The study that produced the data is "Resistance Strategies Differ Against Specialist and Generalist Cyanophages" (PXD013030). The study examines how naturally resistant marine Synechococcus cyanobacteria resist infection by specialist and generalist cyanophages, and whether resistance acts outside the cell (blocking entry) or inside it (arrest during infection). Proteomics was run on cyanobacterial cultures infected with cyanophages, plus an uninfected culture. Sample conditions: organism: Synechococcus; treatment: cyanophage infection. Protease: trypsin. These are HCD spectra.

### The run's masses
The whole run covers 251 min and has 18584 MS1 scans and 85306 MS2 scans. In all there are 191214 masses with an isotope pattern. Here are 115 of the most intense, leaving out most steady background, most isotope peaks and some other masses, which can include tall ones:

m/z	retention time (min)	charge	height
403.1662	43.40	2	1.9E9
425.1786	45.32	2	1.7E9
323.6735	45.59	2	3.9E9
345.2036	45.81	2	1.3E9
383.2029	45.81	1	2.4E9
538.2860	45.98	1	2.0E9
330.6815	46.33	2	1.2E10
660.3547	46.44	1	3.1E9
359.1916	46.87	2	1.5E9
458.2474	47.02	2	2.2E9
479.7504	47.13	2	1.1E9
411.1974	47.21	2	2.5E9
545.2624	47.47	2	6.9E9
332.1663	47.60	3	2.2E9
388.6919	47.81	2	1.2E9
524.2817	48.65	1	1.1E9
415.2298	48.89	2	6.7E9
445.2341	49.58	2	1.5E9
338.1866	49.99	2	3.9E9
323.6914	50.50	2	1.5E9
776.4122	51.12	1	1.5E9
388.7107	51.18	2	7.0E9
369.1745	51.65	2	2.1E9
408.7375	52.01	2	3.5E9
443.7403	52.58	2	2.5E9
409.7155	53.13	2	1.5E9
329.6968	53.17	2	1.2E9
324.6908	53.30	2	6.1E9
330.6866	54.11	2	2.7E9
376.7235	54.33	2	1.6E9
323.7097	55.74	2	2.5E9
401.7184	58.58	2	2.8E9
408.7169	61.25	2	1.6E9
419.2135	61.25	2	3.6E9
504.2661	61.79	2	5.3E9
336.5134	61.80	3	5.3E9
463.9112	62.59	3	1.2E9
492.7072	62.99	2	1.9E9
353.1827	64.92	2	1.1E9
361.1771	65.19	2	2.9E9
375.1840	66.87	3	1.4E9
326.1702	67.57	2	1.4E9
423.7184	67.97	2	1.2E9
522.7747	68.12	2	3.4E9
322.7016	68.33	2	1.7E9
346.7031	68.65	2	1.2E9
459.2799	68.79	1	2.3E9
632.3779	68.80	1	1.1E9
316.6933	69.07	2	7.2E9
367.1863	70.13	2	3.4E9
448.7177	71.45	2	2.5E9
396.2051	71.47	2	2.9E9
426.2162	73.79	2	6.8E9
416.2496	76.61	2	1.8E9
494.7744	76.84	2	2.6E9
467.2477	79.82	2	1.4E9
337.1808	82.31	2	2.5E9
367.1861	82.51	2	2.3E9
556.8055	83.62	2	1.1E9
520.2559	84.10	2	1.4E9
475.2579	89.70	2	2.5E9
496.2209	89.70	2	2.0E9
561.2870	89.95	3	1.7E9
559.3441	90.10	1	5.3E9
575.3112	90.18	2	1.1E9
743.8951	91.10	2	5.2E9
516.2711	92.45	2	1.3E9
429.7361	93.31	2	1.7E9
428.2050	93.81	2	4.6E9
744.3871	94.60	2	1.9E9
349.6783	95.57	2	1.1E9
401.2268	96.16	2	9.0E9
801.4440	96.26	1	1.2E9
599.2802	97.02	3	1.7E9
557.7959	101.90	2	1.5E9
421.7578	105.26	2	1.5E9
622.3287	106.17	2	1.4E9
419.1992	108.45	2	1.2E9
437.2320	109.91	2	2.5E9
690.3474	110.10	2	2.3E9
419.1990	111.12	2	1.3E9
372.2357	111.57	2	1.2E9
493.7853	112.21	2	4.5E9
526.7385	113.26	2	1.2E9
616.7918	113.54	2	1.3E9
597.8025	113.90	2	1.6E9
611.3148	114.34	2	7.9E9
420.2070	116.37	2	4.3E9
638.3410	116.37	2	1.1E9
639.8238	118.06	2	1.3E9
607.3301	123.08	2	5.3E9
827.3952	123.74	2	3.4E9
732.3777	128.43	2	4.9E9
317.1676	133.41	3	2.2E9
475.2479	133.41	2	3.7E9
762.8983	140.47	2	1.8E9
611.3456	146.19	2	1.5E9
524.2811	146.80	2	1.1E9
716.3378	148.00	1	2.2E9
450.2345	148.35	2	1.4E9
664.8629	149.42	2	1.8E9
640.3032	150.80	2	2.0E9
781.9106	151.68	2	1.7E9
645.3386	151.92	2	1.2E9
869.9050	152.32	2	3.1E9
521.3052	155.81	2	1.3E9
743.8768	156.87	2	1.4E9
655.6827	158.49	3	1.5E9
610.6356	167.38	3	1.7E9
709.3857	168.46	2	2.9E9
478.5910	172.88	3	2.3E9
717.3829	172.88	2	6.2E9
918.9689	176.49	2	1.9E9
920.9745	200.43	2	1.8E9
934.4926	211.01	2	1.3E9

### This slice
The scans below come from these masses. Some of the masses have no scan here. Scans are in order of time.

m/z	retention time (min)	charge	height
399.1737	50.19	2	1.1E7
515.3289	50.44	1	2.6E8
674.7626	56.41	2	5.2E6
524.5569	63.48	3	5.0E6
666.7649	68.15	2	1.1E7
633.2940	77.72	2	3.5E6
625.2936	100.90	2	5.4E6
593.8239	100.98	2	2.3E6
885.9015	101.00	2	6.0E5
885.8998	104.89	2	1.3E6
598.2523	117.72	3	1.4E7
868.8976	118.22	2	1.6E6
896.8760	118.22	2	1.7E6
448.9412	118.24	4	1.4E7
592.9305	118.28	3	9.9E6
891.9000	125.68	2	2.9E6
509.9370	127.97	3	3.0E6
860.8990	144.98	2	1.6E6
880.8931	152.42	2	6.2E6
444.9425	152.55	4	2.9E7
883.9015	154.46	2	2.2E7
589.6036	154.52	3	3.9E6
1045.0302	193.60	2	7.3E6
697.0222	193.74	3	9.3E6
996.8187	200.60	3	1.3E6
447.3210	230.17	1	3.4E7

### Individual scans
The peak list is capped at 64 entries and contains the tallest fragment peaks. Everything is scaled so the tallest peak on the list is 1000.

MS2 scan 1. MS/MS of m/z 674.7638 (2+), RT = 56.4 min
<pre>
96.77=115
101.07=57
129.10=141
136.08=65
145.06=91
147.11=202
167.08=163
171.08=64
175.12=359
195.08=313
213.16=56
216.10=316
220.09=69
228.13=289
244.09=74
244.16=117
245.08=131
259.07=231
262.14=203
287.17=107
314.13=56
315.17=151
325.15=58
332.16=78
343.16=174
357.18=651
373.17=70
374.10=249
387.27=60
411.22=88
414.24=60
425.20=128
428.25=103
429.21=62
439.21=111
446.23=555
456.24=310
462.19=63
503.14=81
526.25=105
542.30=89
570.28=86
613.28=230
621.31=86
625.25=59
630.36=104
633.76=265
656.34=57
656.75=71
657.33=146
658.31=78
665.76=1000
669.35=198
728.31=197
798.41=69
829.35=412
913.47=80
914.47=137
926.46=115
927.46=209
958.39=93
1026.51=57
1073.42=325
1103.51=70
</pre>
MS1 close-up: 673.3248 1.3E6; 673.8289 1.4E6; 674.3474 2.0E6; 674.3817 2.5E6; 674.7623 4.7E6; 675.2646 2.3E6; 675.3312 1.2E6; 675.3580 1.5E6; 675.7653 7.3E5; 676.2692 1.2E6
Assigned peaks:
y1 +K: 147.11
y2 +D: 262.14
y3 +Y: 425.20
y4 +T: 526.25
y5 +S: 613.28
y6 +D: 728.31
y7 +T: 829.35
y8 +E: 958.39
y9 +D: 1073.42
y1-H2O: 129.10
b2-NH3: 259.07
b3-NH3: 374.10
b4-NH3: 503.14
a1: 101.07
parent-H2O 2+: 665.76
immonium Y: 136.08
Proposed peptide: QM(ox)DETDSTYDK, probability 0.99

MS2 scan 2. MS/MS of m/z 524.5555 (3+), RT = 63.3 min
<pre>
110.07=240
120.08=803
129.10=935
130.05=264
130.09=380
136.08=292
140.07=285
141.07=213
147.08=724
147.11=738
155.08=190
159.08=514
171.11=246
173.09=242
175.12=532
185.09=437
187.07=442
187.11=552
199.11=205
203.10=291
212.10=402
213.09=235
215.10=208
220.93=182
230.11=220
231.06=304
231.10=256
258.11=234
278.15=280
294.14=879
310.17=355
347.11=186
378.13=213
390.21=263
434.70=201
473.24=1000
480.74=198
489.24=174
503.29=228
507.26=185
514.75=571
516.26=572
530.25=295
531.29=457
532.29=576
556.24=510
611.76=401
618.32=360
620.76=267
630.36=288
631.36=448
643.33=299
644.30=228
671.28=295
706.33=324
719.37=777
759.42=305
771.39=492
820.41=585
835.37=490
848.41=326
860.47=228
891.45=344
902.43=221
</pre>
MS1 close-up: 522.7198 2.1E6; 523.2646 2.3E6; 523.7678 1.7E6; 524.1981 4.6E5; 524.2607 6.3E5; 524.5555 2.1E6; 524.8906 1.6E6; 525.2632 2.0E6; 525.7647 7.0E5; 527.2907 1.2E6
Assigned peaks:
y1 +K: 147.11
y2 +Y: 310.17
y4 +YG: 530.25
y5 +N: 644.30
y7 2+ +SH: 434.70
y9 2+ +NE: 556.24
y10 2+ +E: 620.76
y11 2+ +T: 671.28
b2 +ET: 231.10
y1-H2O: 129.10
y1-NH3: 130.09
y2-NH3 2+: 147.08
y10-H2O 2+: 611.76
b2-H2O: 213.09
a2: 203.10
immonium H: 110.07
immonium Y: 136.08
Proposed peptide: ETTENESHNYGYK, probability 0.99

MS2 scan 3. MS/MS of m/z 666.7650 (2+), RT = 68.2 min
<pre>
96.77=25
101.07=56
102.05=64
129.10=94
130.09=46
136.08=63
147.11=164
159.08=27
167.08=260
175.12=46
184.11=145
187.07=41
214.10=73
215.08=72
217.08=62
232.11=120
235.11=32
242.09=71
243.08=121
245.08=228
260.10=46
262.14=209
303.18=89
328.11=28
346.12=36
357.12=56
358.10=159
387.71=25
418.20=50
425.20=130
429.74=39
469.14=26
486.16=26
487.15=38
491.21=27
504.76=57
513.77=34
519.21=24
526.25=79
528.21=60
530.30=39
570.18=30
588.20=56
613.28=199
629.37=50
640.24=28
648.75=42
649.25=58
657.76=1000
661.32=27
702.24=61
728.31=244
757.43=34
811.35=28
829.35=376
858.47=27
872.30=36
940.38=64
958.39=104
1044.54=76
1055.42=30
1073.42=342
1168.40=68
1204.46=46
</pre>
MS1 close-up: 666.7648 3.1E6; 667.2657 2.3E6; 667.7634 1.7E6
Compared with scan 1, the neutral mass is about 16.00 Da lighter. The peaks in common include scan 1's y2, y3, y4, y5, y6, y7, y8 and y9.
Assigned peaks:
y1 +K: 147.11
y2 +D: 262.14
y3 +Y: 425.20
y4 +T: 526.25
y5 +S: 613.28
y6 +D: 728.31
y7 +T: 829.35
y8 +E: 958.39
y9 +D: 1073.42
y10 +M: 1204.46
b2 +QM: 260.10
y1-H2O: 129.10
y1-NH3: 130.09
y7-H2O: 811.35
y8-H2O: 940.38
y9-H2O: 1055.42
y9-H2O 2+: 528.21
b2-H2O: 242.09
b2-NH3: 243.08
b3-H2O: 357.12
b3-NH3: 358.10
b4-H2O: 486.16
b4-NH3: 487.15
b5-NH3: 588.20
b6-H2O: 702.24
b10-H2O: 1168.40
a1: 101.07
a2: 232.11
parent-H2O 2+: 657.76
int. TD: 217.08
int. DE: 245.08
int. DET-H2O: 328.11
int. DET: 346.12
immonium E: 102.05
immonium Y: 136.08
Proposed peptide: QMDETDSTYDK, probability 0.99

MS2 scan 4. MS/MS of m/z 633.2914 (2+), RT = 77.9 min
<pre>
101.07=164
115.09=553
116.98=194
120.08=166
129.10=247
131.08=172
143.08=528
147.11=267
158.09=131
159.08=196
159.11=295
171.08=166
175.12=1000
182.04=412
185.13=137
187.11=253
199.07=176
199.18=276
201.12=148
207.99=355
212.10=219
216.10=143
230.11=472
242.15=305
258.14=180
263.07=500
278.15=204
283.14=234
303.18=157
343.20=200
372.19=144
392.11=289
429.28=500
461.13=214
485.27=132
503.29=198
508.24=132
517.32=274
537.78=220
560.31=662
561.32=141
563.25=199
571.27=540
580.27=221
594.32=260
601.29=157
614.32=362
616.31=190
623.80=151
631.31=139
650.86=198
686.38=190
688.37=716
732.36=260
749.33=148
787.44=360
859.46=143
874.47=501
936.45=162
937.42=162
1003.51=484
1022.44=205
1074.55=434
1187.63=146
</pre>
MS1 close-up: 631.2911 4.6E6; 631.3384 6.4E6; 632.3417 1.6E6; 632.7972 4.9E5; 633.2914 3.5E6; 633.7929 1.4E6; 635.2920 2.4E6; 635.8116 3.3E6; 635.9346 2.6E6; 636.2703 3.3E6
Assigned peaks:
y1 +R: 175.12
y2 +Q: 303.18
y4 +SI: 503.29
y5 +G: 560.31
y6 +Q: 688.37
y7 +V: 787.44
y8 +S: 874.47
y9 +E: 1003.51
b2 +DM(ox): 263.07
b3 +E: 392.11
y1-NH3: 158.09
y4-H2O: 485.27
b2-CH4SO: 199.07
b4-H2O: 461.13
parent-CH4SO 2+: 601.29
int. GSI: 258.14
int. SVQG: 372.19
immonium Q: 101.07
Proposed peptide: DM(ox)ESVQGSIQR, probability 0.99

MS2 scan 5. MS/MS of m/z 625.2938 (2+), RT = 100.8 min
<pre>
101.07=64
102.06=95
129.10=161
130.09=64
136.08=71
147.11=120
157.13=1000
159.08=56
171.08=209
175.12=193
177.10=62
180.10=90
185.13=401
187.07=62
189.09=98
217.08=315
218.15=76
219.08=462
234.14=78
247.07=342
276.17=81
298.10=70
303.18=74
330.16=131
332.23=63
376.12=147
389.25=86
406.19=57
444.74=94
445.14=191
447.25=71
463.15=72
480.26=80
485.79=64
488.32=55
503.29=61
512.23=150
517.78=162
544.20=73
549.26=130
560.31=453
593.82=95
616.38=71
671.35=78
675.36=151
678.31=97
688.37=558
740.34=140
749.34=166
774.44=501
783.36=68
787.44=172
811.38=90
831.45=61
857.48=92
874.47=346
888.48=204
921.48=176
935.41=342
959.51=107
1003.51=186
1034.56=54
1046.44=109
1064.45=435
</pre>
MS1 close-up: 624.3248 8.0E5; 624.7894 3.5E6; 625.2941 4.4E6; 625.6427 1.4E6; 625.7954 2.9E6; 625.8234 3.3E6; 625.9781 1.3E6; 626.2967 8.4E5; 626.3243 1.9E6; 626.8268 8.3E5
Relative to scan 4, this peptide measures about 16.00 Da lighter. The peaks in common include that scan's y1, y2, y4, y5, y6, y7, y8 and y9. Shifted by that mass: that scan's b2 to 247.07, b3 to 376.12.
Assigned peaks:
y1 +R: 175.12
y2 +Q: 303.18
y4 +SI: 503.29
y5 +G: 560.31
y6 +Q: 688.37
y7 +V: 787.44
y8 +S: 874.47
y9 +E: 1003.51
b2 +DM: 247.07
b3 +E: 376.12
b4 +S: 463.15
y6-NH3: 671.35
b4-H2O: 445.14
b5-H2O: 544.20
a2: 219.08
immonium Q: 101.07
immonium E: 102.06
Proposed peptide: DMESVQGSIQR, probability 0.99

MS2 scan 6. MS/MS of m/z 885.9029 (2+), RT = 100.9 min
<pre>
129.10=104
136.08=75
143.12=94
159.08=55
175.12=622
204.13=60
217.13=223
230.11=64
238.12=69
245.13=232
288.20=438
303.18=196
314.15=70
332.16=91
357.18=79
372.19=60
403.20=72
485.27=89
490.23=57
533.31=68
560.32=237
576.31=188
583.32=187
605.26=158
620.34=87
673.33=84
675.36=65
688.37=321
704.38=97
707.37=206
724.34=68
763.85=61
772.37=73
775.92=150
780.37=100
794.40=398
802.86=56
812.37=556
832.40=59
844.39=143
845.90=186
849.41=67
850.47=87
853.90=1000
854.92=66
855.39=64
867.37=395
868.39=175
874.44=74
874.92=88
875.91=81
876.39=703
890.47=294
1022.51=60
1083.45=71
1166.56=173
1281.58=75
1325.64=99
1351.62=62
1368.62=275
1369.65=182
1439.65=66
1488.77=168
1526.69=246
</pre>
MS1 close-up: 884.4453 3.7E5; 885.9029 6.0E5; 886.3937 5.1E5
Relative to scan 5, the neutral mass is about 521.22 Da heavier. The peaks in common include that scan's y1, y2, y5 and y6.
Assigned peaks:
y1 +R: 175.12
y2 +Q: 303.18
y5 +GSI: 560.32
y6 +Q: 688.37
y10: 1166.56
y11 +D: 1281.58
y12 +S: 1368.62
y13 +A: 1439.65
y14 +S: 1526.69
y14 2+: 763.85
y15 2+ +P: 812.37
b2 +FP: 245.13
b3 +S: 332.16
b4 +A: 403.20
b5 +S: 490.23
b6 +D: 605.26
b3-H2O: 314.15
a2: 217.13
int. SVQG: 372.19
Proposed peptide: FPSASDM(diox)ESVQGSIQR, probability 0.85

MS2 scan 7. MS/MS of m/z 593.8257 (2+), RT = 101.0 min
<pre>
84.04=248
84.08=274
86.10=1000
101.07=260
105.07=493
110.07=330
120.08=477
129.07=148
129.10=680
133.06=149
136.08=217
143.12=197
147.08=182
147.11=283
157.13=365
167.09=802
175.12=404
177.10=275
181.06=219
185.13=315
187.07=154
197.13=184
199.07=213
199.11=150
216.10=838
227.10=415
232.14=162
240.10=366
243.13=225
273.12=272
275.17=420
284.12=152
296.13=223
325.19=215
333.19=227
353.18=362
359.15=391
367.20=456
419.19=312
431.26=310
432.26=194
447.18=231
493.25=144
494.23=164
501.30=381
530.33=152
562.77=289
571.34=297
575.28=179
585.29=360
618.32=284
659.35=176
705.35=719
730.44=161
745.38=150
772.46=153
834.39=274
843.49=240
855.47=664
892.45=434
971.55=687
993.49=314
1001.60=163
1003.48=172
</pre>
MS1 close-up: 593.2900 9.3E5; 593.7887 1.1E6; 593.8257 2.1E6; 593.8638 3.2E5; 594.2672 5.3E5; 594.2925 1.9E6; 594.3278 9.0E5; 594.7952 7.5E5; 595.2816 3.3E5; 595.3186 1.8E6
Assigned peaks:
y1 +Q: 147.08
y2 +K: 275.17
y4 +GV: 431.26
y5 +V: 530.33
y7 +EL: 772.46
y8 +A: 843.49
y10 +GA: 971.55
b2 +SQ: 216.10
b3 +G: 273.12
y1-H2O: 129.07
b2-NH3: 199.07
immonium E-H2O: 84.04
immonium K-NH3: 84.08
immonium L/I: 86.10
immonium Q: 101.07
Proposed peptide: SQGAAELVGVKQ, probability 0.99

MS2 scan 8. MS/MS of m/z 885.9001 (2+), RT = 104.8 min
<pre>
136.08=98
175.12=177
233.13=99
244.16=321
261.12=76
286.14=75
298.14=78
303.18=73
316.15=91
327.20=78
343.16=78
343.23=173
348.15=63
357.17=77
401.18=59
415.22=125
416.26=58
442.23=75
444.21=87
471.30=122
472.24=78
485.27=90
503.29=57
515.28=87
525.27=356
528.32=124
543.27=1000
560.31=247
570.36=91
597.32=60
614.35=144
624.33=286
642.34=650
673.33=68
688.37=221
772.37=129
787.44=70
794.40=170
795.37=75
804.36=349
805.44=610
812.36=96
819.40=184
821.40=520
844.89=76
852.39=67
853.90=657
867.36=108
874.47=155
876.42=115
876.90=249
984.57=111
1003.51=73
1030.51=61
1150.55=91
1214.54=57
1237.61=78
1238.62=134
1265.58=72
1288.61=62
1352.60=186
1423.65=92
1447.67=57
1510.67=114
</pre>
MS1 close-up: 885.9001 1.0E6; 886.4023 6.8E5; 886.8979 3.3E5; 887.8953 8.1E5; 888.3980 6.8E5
Relative to scan 4, the neutral mass is about 505.22 Da heavier. Recurring here: scan 4's y1, y2, y4, y5, y6, y7, y8 and y9.
Assigned peaks:
y1 +R: 175.12
y2 +Q: 303.18
y3 +I: 416.26
y4 +S: 503.29
y5 +G: 560.31
y6 +Q: 688.37
y7 +V: 787.44
y8 +S: 874.47
y9 +E: 1003.51
y10 +M(ox): 1150.55
y11 +D: 1265.58
y12 +S: 1352.60
y13 +A: 1423.65
y14 +S: 1510.67
y15 2+ +P(ox): 812.36
b2 +FP(ox): 261.12
b3 +S: 348.15
y12-CH4SO: 1288.61
b4-H2O: 401.18
a2: 233.13
parent-CH4SO 2+: 853.90
parent-H2O 2+: 876.90
int. ESV-H2O: 298.14
int. ESV: 316.15
int. ESVQ: 444.21
Proposed peptide: FP(ox)SASDM(ox)ESVQGSIQR, probability 0.75

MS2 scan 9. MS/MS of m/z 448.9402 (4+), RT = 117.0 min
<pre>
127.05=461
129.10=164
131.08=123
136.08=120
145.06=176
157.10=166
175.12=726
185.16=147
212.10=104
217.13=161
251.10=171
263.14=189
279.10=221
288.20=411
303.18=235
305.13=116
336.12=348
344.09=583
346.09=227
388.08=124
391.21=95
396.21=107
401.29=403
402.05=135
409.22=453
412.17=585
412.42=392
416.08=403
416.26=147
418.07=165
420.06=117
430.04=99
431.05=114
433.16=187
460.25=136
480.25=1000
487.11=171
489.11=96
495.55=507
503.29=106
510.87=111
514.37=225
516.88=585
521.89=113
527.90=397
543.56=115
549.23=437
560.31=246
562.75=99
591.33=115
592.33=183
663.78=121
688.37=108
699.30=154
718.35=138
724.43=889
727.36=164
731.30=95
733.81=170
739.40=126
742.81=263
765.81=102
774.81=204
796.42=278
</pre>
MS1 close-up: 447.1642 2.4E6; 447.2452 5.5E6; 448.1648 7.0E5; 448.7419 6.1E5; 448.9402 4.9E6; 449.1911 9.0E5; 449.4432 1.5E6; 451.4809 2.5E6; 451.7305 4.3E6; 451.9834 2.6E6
Assigned peaks:
y1 +R: 175.12
y2 +Q: 303.18
y3 +I: 416.26
y4 +S: 503.29
y5 +G: 560.31
y6 +Q: 688.37
y13 2+: 731.30
y14 2+ +S: 774.81
y15 4+ +P: 412.17
y13-CH4SO 2+: 699.30
y14-CH4SO 2+: 742.81
y14-H2O 2+: 765.81
a2: 217.13
y15 4+ isotope: 412.42
Proposed peptide: FPSASDM(ox)ESVQGSIQR with a calcium ion in place of two protons (+37.947 Da) (unlocalised), probability 0.40

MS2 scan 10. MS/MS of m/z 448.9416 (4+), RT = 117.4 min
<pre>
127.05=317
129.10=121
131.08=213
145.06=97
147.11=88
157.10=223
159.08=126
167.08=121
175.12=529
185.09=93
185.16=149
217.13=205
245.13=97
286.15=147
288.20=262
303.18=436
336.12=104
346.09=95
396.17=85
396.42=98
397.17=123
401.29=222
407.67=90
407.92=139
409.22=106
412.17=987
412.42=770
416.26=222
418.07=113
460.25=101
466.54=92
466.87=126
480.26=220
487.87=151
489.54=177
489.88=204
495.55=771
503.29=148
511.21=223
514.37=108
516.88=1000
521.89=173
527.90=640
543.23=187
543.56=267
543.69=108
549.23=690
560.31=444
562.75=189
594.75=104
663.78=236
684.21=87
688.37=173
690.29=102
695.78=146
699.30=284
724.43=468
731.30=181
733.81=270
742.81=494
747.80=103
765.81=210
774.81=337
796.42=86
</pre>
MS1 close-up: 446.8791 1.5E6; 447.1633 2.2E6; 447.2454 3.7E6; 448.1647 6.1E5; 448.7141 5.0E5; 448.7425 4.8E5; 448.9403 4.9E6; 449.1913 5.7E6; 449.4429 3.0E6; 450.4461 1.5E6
Against scan 4, the neutral mass is about 527.17 Da heavier. The peaks in common include scan 4's y1, y2, y4, y5 and y6.
Assigned peaks:
y1 +R: 175.12
y2 +Q: 303.18
y3 +I: 416.26
y4 +S: 503.29
y5 +G: 560.31
y6 +Q: 688.37
y10 2+: 594.75
y12 2+ +SD: 695.78
y13 2+ +A: 731.30
y14 2+ +S: 774.81
y15 4+ +P: 412.17
b2 +FP: 245.13
y2-NH3: 286.15
y10-CH4SO 2+: 562.75
y12-CH4SO 2+: 663.78
y13-CH4SO 2+: 699.30
y14-CH4SO 2+: 742.81
y14-H2O 2+: 765.81
a2: 217.13
y15 4+ isotope: 412.42
Proposed peptide: FPSASDM(ox)ESVQGSIQR plus a calcium ion in place of two protons (+37.947 Da), site not determined, probability 0.90

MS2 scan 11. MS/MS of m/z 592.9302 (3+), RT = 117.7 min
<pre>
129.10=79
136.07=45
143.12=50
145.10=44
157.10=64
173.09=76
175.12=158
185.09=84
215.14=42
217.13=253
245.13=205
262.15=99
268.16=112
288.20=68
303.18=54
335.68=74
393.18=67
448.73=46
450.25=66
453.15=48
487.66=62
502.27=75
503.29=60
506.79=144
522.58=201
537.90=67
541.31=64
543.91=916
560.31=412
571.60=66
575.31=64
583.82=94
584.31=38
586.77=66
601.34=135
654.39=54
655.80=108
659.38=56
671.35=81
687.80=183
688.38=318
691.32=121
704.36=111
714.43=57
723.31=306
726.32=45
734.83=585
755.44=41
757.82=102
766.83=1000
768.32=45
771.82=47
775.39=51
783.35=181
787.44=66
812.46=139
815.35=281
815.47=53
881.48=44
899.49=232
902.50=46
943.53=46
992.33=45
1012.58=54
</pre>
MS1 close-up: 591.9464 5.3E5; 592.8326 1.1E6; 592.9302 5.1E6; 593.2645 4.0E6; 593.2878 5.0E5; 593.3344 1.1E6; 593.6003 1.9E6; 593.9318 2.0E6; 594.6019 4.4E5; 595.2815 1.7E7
Relative to scan 10, the neutral mass is about 15.97 Da lighter. The peaks in common include that scan's b2, y1, y2, y4 and y5. Moved by the same mass, divided by the ion's charge: that scan's y10 2+ to 586.77, y12 2+ to 687.80, y13 2+ to 723.31, y14 2+ to 766.83.
Assigned peaks:
y1 +R: 175.12
y2 +Q: 303.18
y4 +SI: 503.29
y5 +G: 560.31
y7 +VQ: 787.44
y10 2+ +M(ox)E(na)S: 586.77
y12 2+ +SD: 687.80
y13 2+ +A: 723.31
y14 2+ +S: 766.83
y15 3+ +P: 543.91
b2 +FP: 245.13
y6-NH3: 671.35
y6-H2O 2+: 335.68
y12-CH4SO 2+: 655.80
y13-CH4SO 2+: 691.32
y14-CH4SO 2+: 734.83
y14-H2O 2+: 757.82
a2: 217.13
parent-CH4SO 3+: 571.60
int. PS-CO: 157.10
int. PS: 185.09
Proposed peptide: FPSASDM(ox)ESVQGSIQR with a sodium ion in place of a proton (+21.982 Da); the site is not settled, probability 0.90

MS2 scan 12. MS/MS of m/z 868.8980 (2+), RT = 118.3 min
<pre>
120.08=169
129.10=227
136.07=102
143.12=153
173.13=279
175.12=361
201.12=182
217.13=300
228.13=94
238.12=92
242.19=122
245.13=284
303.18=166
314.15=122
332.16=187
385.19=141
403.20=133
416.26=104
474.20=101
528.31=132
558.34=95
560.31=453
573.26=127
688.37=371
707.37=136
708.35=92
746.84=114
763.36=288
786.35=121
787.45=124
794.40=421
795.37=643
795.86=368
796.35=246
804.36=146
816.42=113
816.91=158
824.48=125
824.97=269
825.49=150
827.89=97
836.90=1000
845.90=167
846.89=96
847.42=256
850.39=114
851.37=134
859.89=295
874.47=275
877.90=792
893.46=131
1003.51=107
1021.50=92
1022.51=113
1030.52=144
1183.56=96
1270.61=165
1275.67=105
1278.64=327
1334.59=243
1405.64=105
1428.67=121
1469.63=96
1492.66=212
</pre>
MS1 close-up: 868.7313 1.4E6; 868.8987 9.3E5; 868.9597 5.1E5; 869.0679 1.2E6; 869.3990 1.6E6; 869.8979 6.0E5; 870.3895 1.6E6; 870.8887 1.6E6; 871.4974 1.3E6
Compared with scan 11, this peptide measures about 39.99 Da lighter. Shared peaks include scan 11's b2, y1, y2 and y5. Moved by the same mass, divided by the ion's charge: scan 11's y14 2+ to 746.84.
Assigned peaks:
y1 +R: 175.12
y2 +Q: 303.18
y3 +I: 416.26
y5 +GS: 560.31
y6 +Q: 688.37
y8 +SV: 874.47
y9 +E: 1003.51
y12 +SD(-h2o)M(ox): 1334.59
y13 +A: 1405.64
y14 +S: 1492.66
y14 2+: 746.84
y15 2+ +P: 795.37
b2 +FP: 245.13
b3 +S: 332.16
b4 +A: 403.20
y11-CH4SO: 1183.56
y14-CH4SO: 1428.67
y15-CH4SO 2+: 763.36
y15-H2O 2+: 786.35
b3-H2O: 314.15
b4-H2O: 385.19
a2: 217.13
parent-CH4SO 2+: 836.90
parent-H2O 2+: 859.89
immonium F: 120.08
Proposed peptide: FPSASD(-h2o)M(ox)ESVQGSIQR, probability 0.60; or FPSAS(-h2o)DM(ox)ESVQGSIQR, probability 0.25
Localization is not certain.

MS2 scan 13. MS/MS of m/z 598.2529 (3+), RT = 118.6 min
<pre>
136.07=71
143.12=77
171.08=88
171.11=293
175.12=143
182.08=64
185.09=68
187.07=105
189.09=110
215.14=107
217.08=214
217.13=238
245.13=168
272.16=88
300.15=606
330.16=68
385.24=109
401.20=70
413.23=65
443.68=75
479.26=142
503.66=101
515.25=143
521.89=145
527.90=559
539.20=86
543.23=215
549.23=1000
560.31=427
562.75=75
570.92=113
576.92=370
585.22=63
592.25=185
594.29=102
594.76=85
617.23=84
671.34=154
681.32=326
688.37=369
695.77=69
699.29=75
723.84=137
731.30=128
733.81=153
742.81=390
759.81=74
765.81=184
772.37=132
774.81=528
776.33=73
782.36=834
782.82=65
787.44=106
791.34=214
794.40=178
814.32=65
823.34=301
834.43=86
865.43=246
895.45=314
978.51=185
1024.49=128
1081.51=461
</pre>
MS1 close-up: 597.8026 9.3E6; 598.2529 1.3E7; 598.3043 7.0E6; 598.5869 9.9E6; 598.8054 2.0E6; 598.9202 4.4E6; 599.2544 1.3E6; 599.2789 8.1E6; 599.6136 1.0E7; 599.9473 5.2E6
Same neutral mass as scan 10, at another charge. Recurring here: scan 10's b2, y1, y5, y6, y12 2+, y13 2+ and y14 2+.
Assigned peaks:
y1 +R: 175.12
y5: 560.31
y6 +Q: 688.37
y7 +V: 787.44
y12 2+: 695.77
y13 2+ +A: 731.30
y14 2+ +S: 774.81
y15 2+ +P: 823.34
y15 3+: 549.23
b2 +FP: 245.13
y6-NH3: 671.34
y13-CH4SO 2+: 699.29
y14-CH4SO 2+: 742.81
y14-H2O 2+: 765.81
y15-CH4SO 2+: 791.34
a2: 217.13
parent-CH4SO 3+: 576.92
parent-H2O 3+: 592.25
Proposed peptide: FPSASDM(ox)ESVQGSIQR plus a calcium ion in place of two protons (+37.947 Da), site not determined, probability 0.90

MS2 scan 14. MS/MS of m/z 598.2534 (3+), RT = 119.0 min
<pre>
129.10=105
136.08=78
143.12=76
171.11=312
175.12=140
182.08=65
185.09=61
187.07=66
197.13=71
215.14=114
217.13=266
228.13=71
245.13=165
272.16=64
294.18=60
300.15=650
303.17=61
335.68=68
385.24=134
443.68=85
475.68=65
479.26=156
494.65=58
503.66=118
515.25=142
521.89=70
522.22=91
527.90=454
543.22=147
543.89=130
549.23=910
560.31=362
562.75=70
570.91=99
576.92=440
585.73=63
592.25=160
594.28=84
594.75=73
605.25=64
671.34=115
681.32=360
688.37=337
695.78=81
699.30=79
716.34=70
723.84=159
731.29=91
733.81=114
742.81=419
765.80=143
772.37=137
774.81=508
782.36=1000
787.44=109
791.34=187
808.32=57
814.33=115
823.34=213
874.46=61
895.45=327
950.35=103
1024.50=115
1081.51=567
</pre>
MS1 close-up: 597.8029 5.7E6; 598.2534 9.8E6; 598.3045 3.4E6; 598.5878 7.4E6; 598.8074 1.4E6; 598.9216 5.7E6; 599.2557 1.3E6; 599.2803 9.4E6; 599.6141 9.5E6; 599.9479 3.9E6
Same neutral mass as scan 10, in a different charge state, but 2 min later. Recurring here: that scan's y1, y2, y5, y6, y10 2+, y12 2+, y13 2+ and y14 2+.
Assigned peaks:
y1 +R: 175.12
y2 +Q: 303.17
y5 +GSI: 560.31
y6 +Q: 688.37
y7 +V: 787.44
y8 +S: 874.46
y10 2+ +M(ox)E(ca): 594.75
y12 2+ +SD: 695.78
y13 2+ +A: 731.29
y14 2+ +S: 774.81
y15 2+ +P: 823.34
y15 3+: 549.23
b2 +FP: 245.13
b6: 605.25
y6-NH3: 671.34
y6-H2O 2+: 335.68
y10-CH4SO 2+: 562.75
y13-CH4SO 2+: 699.30
y14-CH4SO 2+: 742.81
y14-H2O 2+: 765.80
y15-CH4SO 2+: 791.34
y15-H2O 2+: 814.33
a2: 217.13
parent-CH4SO 3+: 576.92
parent-H2O 3+: 592.25
Proposed peptide: FPSASDM(ox)ESVQGSIQR plus a calcium ion in place of two protons (+37.947 Da), site not determined, probability 0.90

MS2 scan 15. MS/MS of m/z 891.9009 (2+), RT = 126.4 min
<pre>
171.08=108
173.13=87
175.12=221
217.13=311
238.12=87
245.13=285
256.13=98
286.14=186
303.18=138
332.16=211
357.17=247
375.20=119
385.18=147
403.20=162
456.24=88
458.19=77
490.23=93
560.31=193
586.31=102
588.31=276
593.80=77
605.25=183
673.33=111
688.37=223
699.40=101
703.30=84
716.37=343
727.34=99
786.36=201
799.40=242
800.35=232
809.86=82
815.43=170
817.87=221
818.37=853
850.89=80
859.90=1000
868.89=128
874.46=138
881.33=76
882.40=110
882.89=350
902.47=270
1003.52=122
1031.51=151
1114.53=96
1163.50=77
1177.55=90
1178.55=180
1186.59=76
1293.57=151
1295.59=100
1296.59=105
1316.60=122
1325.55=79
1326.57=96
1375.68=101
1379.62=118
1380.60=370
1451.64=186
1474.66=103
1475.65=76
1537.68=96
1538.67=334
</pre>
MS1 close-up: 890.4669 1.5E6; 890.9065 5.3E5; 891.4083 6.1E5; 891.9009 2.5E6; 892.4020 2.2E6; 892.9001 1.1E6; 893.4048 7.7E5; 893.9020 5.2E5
Against scan 11, the neutral mass is about 6.02 Da heavier. The peaks in common include scan 11's b2, y1 and y2.
Assigned peaks:
y1 +R: 175.12
y2 +Q: 303.18
y5 +GS(fo)I: 588.31
y6 +Q: 716.37
y7 +V: 815.43
y8 +S: 902.47
y9 +E: 1031.51
y10 +M(ox): 1178.55
y11 +D: 1293.57
y12 +S: 1380.60
y13 +A: 1451.64
y14 +S: 1538.67
y15 2+ +P: 818.37
b2 +FP: 245.13
b3 +S: 332.16
b4 +A: 403.20
b5 +S: 490.23
b6 +D: 605.25
b8 +M(ox)E: 881.33
y12-CH4SO: 1316.60
y14-CH4SO: 1474.66
y15-CH4SO 2+: 786.36
y15-NH3 2+: 809.86
b4-H2O: 385.18
a2: 217.13
a4: 375.20
parent-CH4SO 2+: 859.90
parent-H2O 2+: 882.89
int. PSA-H2O: 238.12
int. PSA: 256.13
int. GS(fo)I: 286.14
int. S(fo)IQ: 357.17
int. PSASD: 458.19
Proposed peptide: FPSASDM(ox)ESVQGS(fo)IQR, probability 0.80

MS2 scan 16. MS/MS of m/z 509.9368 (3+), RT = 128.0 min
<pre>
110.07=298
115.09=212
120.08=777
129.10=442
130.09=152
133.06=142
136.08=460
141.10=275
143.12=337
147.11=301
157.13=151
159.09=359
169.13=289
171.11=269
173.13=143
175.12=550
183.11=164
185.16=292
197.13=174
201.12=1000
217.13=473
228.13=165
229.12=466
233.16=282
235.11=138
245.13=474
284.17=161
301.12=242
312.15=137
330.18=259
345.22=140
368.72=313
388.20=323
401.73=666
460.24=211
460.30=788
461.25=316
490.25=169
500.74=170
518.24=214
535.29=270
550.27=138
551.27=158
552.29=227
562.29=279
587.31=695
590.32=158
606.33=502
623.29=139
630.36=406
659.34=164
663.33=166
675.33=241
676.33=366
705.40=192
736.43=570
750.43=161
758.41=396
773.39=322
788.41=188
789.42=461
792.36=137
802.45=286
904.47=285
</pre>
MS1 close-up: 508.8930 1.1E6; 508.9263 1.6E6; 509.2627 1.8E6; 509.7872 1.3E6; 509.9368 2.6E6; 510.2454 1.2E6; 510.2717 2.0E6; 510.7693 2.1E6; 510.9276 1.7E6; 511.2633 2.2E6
Assigned peaks:
y1 +K: 147.11
y2 +H: 284.17
y6: 736.43
y6 2+: 368.72
b3 +KM(cam)A: 388.20
b5 +FQ: 663.33
b6 +E: 792.36
y1-H2O: 129.10
y1-NH3: 130.09
y9-NH3 2+: 562.29
int. PELLH: 590.32
immonium H: 110.07
immonium F: 120.08
Proposed peptide: KM(cam)AFQEPELLHK, probability 0.35; or K(cam)MAFQEPELLHK, probability 0.35
Localization is not certain.

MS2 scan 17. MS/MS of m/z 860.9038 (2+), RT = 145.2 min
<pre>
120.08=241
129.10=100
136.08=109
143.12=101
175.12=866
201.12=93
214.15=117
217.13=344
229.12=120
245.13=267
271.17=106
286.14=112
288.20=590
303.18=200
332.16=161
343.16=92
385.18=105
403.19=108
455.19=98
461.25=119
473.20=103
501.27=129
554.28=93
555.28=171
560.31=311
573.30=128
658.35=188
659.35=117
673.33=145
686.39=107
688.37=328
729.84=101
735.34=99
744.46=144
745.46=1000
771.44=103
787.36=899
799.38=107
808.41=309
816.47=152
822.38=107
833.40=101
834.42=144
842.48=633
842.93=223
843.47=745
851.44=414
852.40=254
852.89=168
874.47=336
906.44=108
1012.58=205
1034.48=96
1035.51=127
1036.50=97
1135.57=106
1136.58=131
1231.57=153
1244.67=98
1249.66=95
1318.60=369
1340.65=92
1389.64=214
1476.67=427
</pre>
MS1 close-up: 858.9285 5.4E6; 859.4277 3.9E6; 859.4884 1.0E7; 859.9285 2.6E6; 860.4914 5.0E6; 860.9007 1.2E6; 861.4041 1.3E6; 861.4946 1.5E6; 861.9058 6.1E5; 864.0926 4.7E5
Against scan 6, this peptide measures about 50.00 Da lighter. The peaks in common include scan 6's b2, b3, b4, y1, y2, y5 and y6. Moved by the same mass, divided by the ion's charge: that scan's y11 to 1231.57, y12 to 1318.60, y13 to 1389.64, y14 to 1476.67, y15 2+ to 787.36.
Assigned peaks:
y1 +R: 175.12
y2 +Q: 303.18
y5 +GSI: 560.31
y6 +Q: 688.37
y8 +SV: 874.47
y11 +D(-h2o)ME: 1231.57
y12 +S: 1318.60
y13 +A: 1389.64
y14 +S: 1476.67
y15 2+ +P: 787.36
b2 +FP: 245.13
b3 +S: 332.16
b4 +A: 403.19
y14-H2O 2+: 729.84
b4-H2O: 385.18
a2: 217.13
int. PSAS: 343.16
immonium F: 120.08
Proposed peptide: FPSASD(-h2o)MESVQGSIQR, probability 0.50; or FPSASDME(-h2o)SVQGSIQR, probability 0.35
Localization is not certain.

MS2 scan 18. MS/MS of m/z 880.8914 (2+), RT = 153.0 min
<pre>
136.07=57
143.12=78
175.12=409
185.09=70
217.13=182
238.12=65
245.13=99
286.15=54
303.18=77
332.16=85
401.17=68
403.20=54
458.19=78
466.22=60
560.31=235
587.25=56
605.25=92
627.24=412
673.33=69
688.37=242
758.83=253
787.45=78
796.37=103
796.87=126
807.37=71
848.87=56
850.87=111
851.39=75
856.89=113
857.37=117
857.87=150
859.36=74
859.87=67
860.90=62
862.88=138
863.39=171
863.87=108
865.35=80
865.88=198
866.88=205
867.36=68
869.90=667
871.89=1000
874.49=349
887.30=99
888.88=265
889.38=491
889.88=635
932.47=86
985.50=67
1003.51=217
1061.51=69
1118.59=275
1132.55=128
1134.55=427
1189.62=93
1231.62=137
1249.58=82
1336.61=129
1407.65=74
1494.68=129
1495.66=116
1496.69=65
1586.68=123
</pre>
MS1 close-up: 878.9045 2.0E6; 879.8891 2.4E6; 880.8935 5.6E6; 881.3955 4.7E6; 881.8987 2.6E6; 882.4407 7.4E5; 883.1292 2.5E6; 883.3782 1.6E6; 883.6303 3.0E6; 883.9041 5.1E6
Relative to scan 11, this peptide measures about 16.00 Da lighter. The peaks in common include that scan's b2, y1, y2, y5 and y7. Moved by the same mass, divided by the ion's charge: scan 11's y14 2+ to 758.83.
Assigned peaks:
y1 +R: 175.12
y2 +Q: 303.18
y5 +GSI: 560.31
y6 +Q: 688.37
y7 +V: 787.45
y9 +ES: 1003.51
y10 +M: 1134.55
y14 2+: 758.83
y15 2+ +P: 807.37
b2 +FP: 245.13
b3 +S: 332.16
b4 +A: 403.20
b6 +SD(na): 627.24
b15: 1586.68
y9-H2O: 985.50
a2: 217.13
parent-H2O 2+: 871.89
int. PS: 185.09
Proposed peptide: FPSASDMESVQGSIQR plus a sodium ion in place of a proton (+21.982 Da), site not determined, probability 0.90

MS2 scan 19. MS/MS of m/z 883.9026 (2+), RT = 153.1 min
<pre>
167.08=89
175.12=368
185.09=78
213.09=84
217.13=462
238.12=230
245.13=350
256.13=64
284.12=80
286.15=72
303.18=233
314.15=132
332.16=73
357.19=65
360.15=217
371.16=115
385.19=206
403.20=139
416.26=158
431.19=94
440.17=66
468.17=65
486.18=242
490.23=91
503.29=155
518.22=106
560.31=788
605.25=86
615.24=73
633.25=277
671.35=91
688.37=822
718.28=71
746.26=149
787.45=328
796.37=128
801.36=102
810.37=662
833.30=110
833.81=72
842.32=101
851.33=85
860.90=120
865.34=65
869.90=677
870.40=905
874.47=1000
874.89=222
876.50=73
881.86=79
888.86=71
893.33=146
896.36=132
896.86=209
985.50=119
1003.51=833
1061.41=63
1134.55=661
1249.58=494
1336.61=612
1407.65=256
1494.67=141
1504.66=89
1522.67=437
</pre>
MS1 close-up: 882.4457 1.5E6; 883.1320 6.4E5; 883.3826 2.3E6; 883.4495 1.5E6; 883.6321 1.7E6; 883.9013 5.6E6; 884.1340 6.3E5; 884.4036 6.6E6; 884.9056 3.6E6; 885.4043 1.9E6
Against scan 6, this peptide measures about 4.00 Da lighter. Shared peaks include scan 6's b2, y1, y2, y5 and y6. Moved by the same mass, divided by the ion's charge: that scan's y14 to 1522.67, y15 2+ to 810.37.
Assigned peaks:
y1 +R: 175.12
y2 +Q: 303.18
y3 +I: 416.26
y4 +S: 503.29
y5 +G: 560.31
y6 +Q: 688.37
y8 +SV: 874.47
y9 +E: 1003.51
y10 +M: 1134.55
y11 +D: 1249.58
y12 +S: 1336.61
y13 +A: 1407.65
y14 +S(fo): 1522.67
y15 2+ +P: 810.37
b2 +FP: 245.13
b3 +S(fo): 360.15
b4 +A: 431.19
b5 +S: 518.22
b6 +D: 633.25
b8 +ME: 893.33
y2-NH3: 286.15
y6-NH3: 671.35
y9-H2O: 985.50
y14-H2O: 1504.66
y15-H2O 2+: 801.36
b6-H2O: 615.24
b10-H2O: 1061.41
a2: 217.13
a3: 332.16
a4: 403.20
a5: 490.23
a6: 605.25
a8: 865.34
parent-H2O 2+: 874.89
int. PS(fo)-CO: 185.09
int. PS(fo): 213.09
int. PS(fo)A: 284.12
int. PS(fo)AS: 371.16
int. PS(fo)ASD: 486.18
Proposed peptide: FPS(fo)ASDMESVQGSIQR, probability 0.85; or FPSAS(fo)DMESVQGSIQR, probability 0.05
Localization is not certain.

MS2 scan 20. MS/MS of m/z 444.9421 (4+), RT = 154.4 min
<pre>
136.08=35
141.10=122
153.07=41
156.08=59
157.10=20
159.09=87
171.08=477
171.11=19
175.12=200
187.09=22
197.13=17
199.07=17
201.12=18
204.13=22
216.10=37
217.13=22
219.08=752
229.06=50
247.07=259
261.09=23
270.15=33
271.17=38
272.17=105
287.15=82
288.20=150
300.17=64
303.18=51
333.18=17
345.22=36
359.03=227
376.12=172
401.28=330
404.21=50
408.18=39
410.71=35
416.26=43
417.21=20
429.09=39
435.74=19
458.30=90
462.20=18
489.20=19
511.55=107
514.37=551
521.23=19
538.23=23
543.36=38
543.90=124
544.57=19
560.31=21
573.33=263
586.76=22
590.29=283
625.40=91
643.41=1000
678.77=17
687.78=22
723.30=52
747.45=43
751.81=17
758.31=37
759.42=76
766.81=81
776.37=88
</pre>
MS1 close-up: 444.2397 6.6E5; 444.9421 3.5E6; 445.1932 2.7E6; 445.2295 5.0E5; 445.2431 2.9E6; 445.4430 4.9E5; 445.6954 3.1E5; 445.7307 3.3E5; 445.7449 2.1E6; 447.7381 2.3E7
Assigned peaks:
y1 +R: 175.12
y2 +Q: 303.18
y3 +I: 416.26
y5 +GS: 560.31
y9 2+: 521.23
y10 2+ +M: 586.76
y12 2+ +SD: 687.78
y13 2+ +A: 723.30
y14 2+ +S: 766.81
y15 4+ +P: 408.18
y12-H2O 2+: 678.77
y14-NH3 2+: 758.31
a2: 217.13
Proposed peptide: FPSASDMESVQGSIQR with a calcium ion in place of two protons (+37.947 Da); the site is not settled, probability 0.40

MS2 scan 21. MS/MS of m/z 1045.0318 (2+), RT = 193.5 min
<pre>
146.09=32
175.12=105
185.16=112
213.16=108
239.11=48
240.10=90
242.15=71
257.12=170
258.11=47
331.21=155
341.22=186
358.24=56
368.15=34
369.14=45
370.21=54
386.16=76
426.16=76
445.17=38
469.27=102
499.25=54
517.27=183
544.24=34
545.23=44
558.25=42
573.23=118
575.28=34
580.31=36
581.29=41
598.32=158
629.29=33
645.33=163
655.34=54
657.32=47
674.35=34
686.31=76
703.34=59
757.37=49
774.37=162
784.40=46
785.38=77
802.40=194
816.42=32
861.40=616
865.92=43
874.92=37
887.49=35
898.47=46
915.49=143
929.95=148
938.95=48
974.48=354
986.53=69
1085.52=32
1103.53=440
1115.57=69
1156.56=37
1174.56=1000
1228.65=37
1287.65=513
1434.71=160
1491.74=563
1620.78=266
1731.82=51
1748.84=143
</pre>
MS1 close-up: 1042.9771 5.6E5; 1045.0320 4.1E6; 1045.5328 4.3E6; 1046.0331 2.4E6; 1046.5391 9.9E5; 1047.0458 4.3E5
Assigned peaks:
y1 +R: 175.12
y3 +GV: 331.21
y5 +GE: 517.27
y6 +Q: 645.33
y7 +E: 774.37
y8 +S: 861.40
y9 +I: 974.48
y10 +E: 1103.53
y11 +A: 1174.56
y12 +I: 1287.65
y13 +F: 1434.71
y14 +G: 1491.74
y15 +E: 1620.78
y16 +Q: 1748.84
y16 2+: 874.92
y17 2+ +Q: 938.95
b2 +VL: 213.16
b3 +Q: 341.22
b4 +Q: 469.27
b5 +E: 598.32
b6 +G: 655.34
b7 +F: 802.40
b8 +I: 915.49
b9 +A: 986.53
b10 +E: 1115.57
b11 +I: 1228.65
y10-H2O: 1085.52
y11-H2O: 1156.56
y16-NH3: 1731.82
y16-H2O 2+: 865.92
y17-H2O 2+: 929.95
b5-H2O: 580.31
b5-NH3: 581.29
b7-H2O: 784.40
b7-NH3: 785.38
b8-NH3: 898.47
a2: 185.16
a8: 887.49
int. QE-H2O: 240.10
int. LQ: 242.15
int. QQ: 257.12
int. QE: 258.11
int. QQE-H2O: 368.15
int. LQQ: 370.21
int. QQE: 386.16
int. LQQE: 499.25
Proposed peptide: VLQQEGFIAEISEQGEGVR, probability 0.99

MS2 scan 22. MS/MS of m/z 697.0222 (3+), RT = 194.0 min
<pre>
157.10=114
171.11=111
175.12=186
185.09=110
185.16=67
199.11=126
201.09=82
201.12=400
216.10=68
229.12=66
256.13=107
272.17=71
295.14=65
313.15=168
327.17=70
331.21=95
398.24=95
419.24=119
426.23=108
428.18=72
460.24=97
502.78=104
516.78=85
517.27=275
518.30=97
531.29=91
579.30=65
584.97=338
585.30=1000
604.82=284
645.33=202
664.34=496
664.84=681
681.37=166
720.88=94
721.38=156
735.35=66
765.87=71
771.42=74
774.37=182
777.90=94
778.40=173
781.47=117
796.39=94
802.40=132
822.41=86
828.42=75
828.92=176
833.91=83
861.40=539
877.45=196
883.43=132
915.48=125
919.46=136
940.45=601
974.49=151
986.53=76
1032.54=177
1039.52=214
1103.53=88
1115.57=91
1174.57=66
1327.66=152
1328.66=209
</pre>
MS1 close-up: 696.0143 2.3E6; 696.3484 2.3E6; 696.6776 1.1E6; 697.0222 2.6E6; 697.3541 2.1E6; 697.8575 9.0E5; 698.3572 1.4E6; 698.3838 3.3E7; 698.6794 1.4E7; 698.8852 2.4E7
The same neutral mass as scan 21, in a different charge state and at about the same time. Recurring here: that scan's y3, y5, y6, y7, y8, y9, y10 and y11.
Assigned peaks:
y1 +R: 175.12
y3 +GV: 331.21
y5 +GE: 517.27
y6 +Q: 645.33
y7 +E: 774.37
y8 +S: 861.40
y9 +I: 974.49
y10 +E: 1103.53
y11 +A: 1174.57
b7: 802.40
b8 +I: 915.48
b9 +A: 986.53
b10 +E: 1115.57
a2: 185.16
Proposed peptide: VLQQEGFIAEISEQGEGVR, probability 0.99

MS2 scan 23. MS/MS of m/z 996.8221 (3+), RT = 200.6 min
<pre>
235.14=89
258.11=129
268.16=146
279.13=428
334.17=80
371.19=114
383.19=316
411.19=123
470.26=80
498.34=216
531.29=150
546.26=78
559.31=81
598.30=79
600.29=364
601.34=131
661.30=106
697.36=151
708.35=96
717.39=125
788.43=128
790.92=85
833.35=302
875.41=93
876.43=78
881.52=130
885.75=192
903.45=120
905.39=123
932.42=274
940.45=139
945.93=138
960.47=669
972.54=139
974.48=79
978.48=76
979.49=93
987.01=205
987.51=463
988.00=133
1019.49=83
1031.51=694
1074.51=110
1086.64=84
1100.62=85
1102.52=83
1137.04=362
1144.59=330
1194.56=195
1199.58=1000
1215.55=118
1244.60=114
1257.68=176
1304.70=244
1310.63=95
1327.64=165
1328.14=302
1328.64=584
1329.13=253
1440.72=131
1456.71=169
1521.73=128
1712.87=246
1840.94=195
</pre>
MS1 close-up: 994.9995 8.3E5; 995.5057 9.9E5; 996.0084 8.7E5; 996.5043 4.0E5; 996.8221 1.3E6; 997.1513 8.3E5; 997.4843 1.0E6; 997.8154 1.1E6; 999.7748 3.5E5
Assigned peaks:
y4: 661.30
y6 +GD: 833.35
y7 +V: 932.42
y8 +V: 1031.51
y9 +A: 1102.52
y10 +P: 1199.58
y10 2+: 600.29
y11 +Q: 1327.64
y12 +L: 1440.72
y17 2+: 974.48
y20 2+ +PLD: 1137.04
y21 2+ +D: 1194.56
y24 2+ +PAV: 1328.14
y24 3+: 885.75
b3 +GIY: 334.17
b6 +PAV: 601.34
y11-NH3: 1310.63
int. PAV: 268.16
int. VVGD: 371.19
int. PAVD: 383.19
y24 2+ isotope: 1328.64
Proposed peptide: GIYPAVDPLDSTSTMLQPAVVGDEH(cam)YR, probability 0.30; or GIYPAVDPLDSTSTMLQPAVVGDE(cam)HYR, probability 0.10
Localization is not certain.

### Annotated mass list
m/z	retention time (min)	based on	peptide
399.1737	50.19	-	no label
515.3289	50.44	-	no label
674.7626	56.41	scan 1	QM(ox)DETDSTYDK
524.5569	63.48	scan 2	ETTENESHNYGYK
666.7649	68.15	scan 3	QMDETDSTYDK
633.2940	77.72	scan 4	DM(ox)ESVQGSIQR
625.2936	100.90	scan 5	DMESVQGSIQR
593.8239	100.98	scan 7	SQGAAELVGVKQ
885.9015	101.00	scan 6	FPSASDM(diox)ESVQGSIQR
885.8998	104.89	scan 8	FP(ox)SASDM(ox)ESVQGSIQR (uncertain)
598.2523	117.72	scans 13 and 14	FPSASDM(ox)ESVQGSIQR and a calcium ion in place of two protons (+37.947 Da), position not fixed by the fragments
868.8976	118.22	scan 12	FPSASD(-h2o)M(ox)ESVQGSIQR (site uncertain)
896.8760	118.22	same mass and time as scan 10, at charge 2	FPSASDM(ox)ESVQGSIQR with a calcium ion in place of two protons (+37.947 Da) (unlocalised)
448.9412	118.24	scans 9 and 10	FPSASDM(ox)ESVQGSIQR, carrying a calcium ion in place of two protons (+37.947 Da) at an undetermined site
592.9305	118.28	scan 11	FPSASDM(ox)ESVQGSIQR, carrying a sodium ion in place of a proton (+21.982 Da) at an undetermined site
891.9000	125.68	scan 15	FPSASDM(ox)ESVQGS(fo)IQR (uncertain)
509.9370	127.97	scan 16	KM(cam)AFQEPELLHK (only a guess)
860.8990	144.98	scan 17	FPSASD(-h2o)MESVQGSIQR (site uncertain)
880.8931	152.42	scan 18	FPSASDMESVQGSIQR + a sodium ion in place of a proton (+21.982 Da) (site open)
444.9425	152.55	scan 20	FPSASDMESVQGSIQR + a calcium ion in place of two protons (+37.947 Da) (site open) (only a guess)
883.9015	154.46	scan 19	FPS(fo)ASDMESVQGSIQR (site uncertain)
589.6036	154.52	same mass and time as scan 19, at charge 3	FPS(fo)ASDMESVQGSIQR (site uncertain)
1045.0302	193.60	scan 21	VLQQEGFIAEISEQGEGVR
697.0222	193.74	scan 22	VLQQEGFIAEISEQGEGVR
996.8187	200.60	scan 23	GIYPAVDPLDSTSTMLQPAVVGDEH(cam)YR (only a guess)
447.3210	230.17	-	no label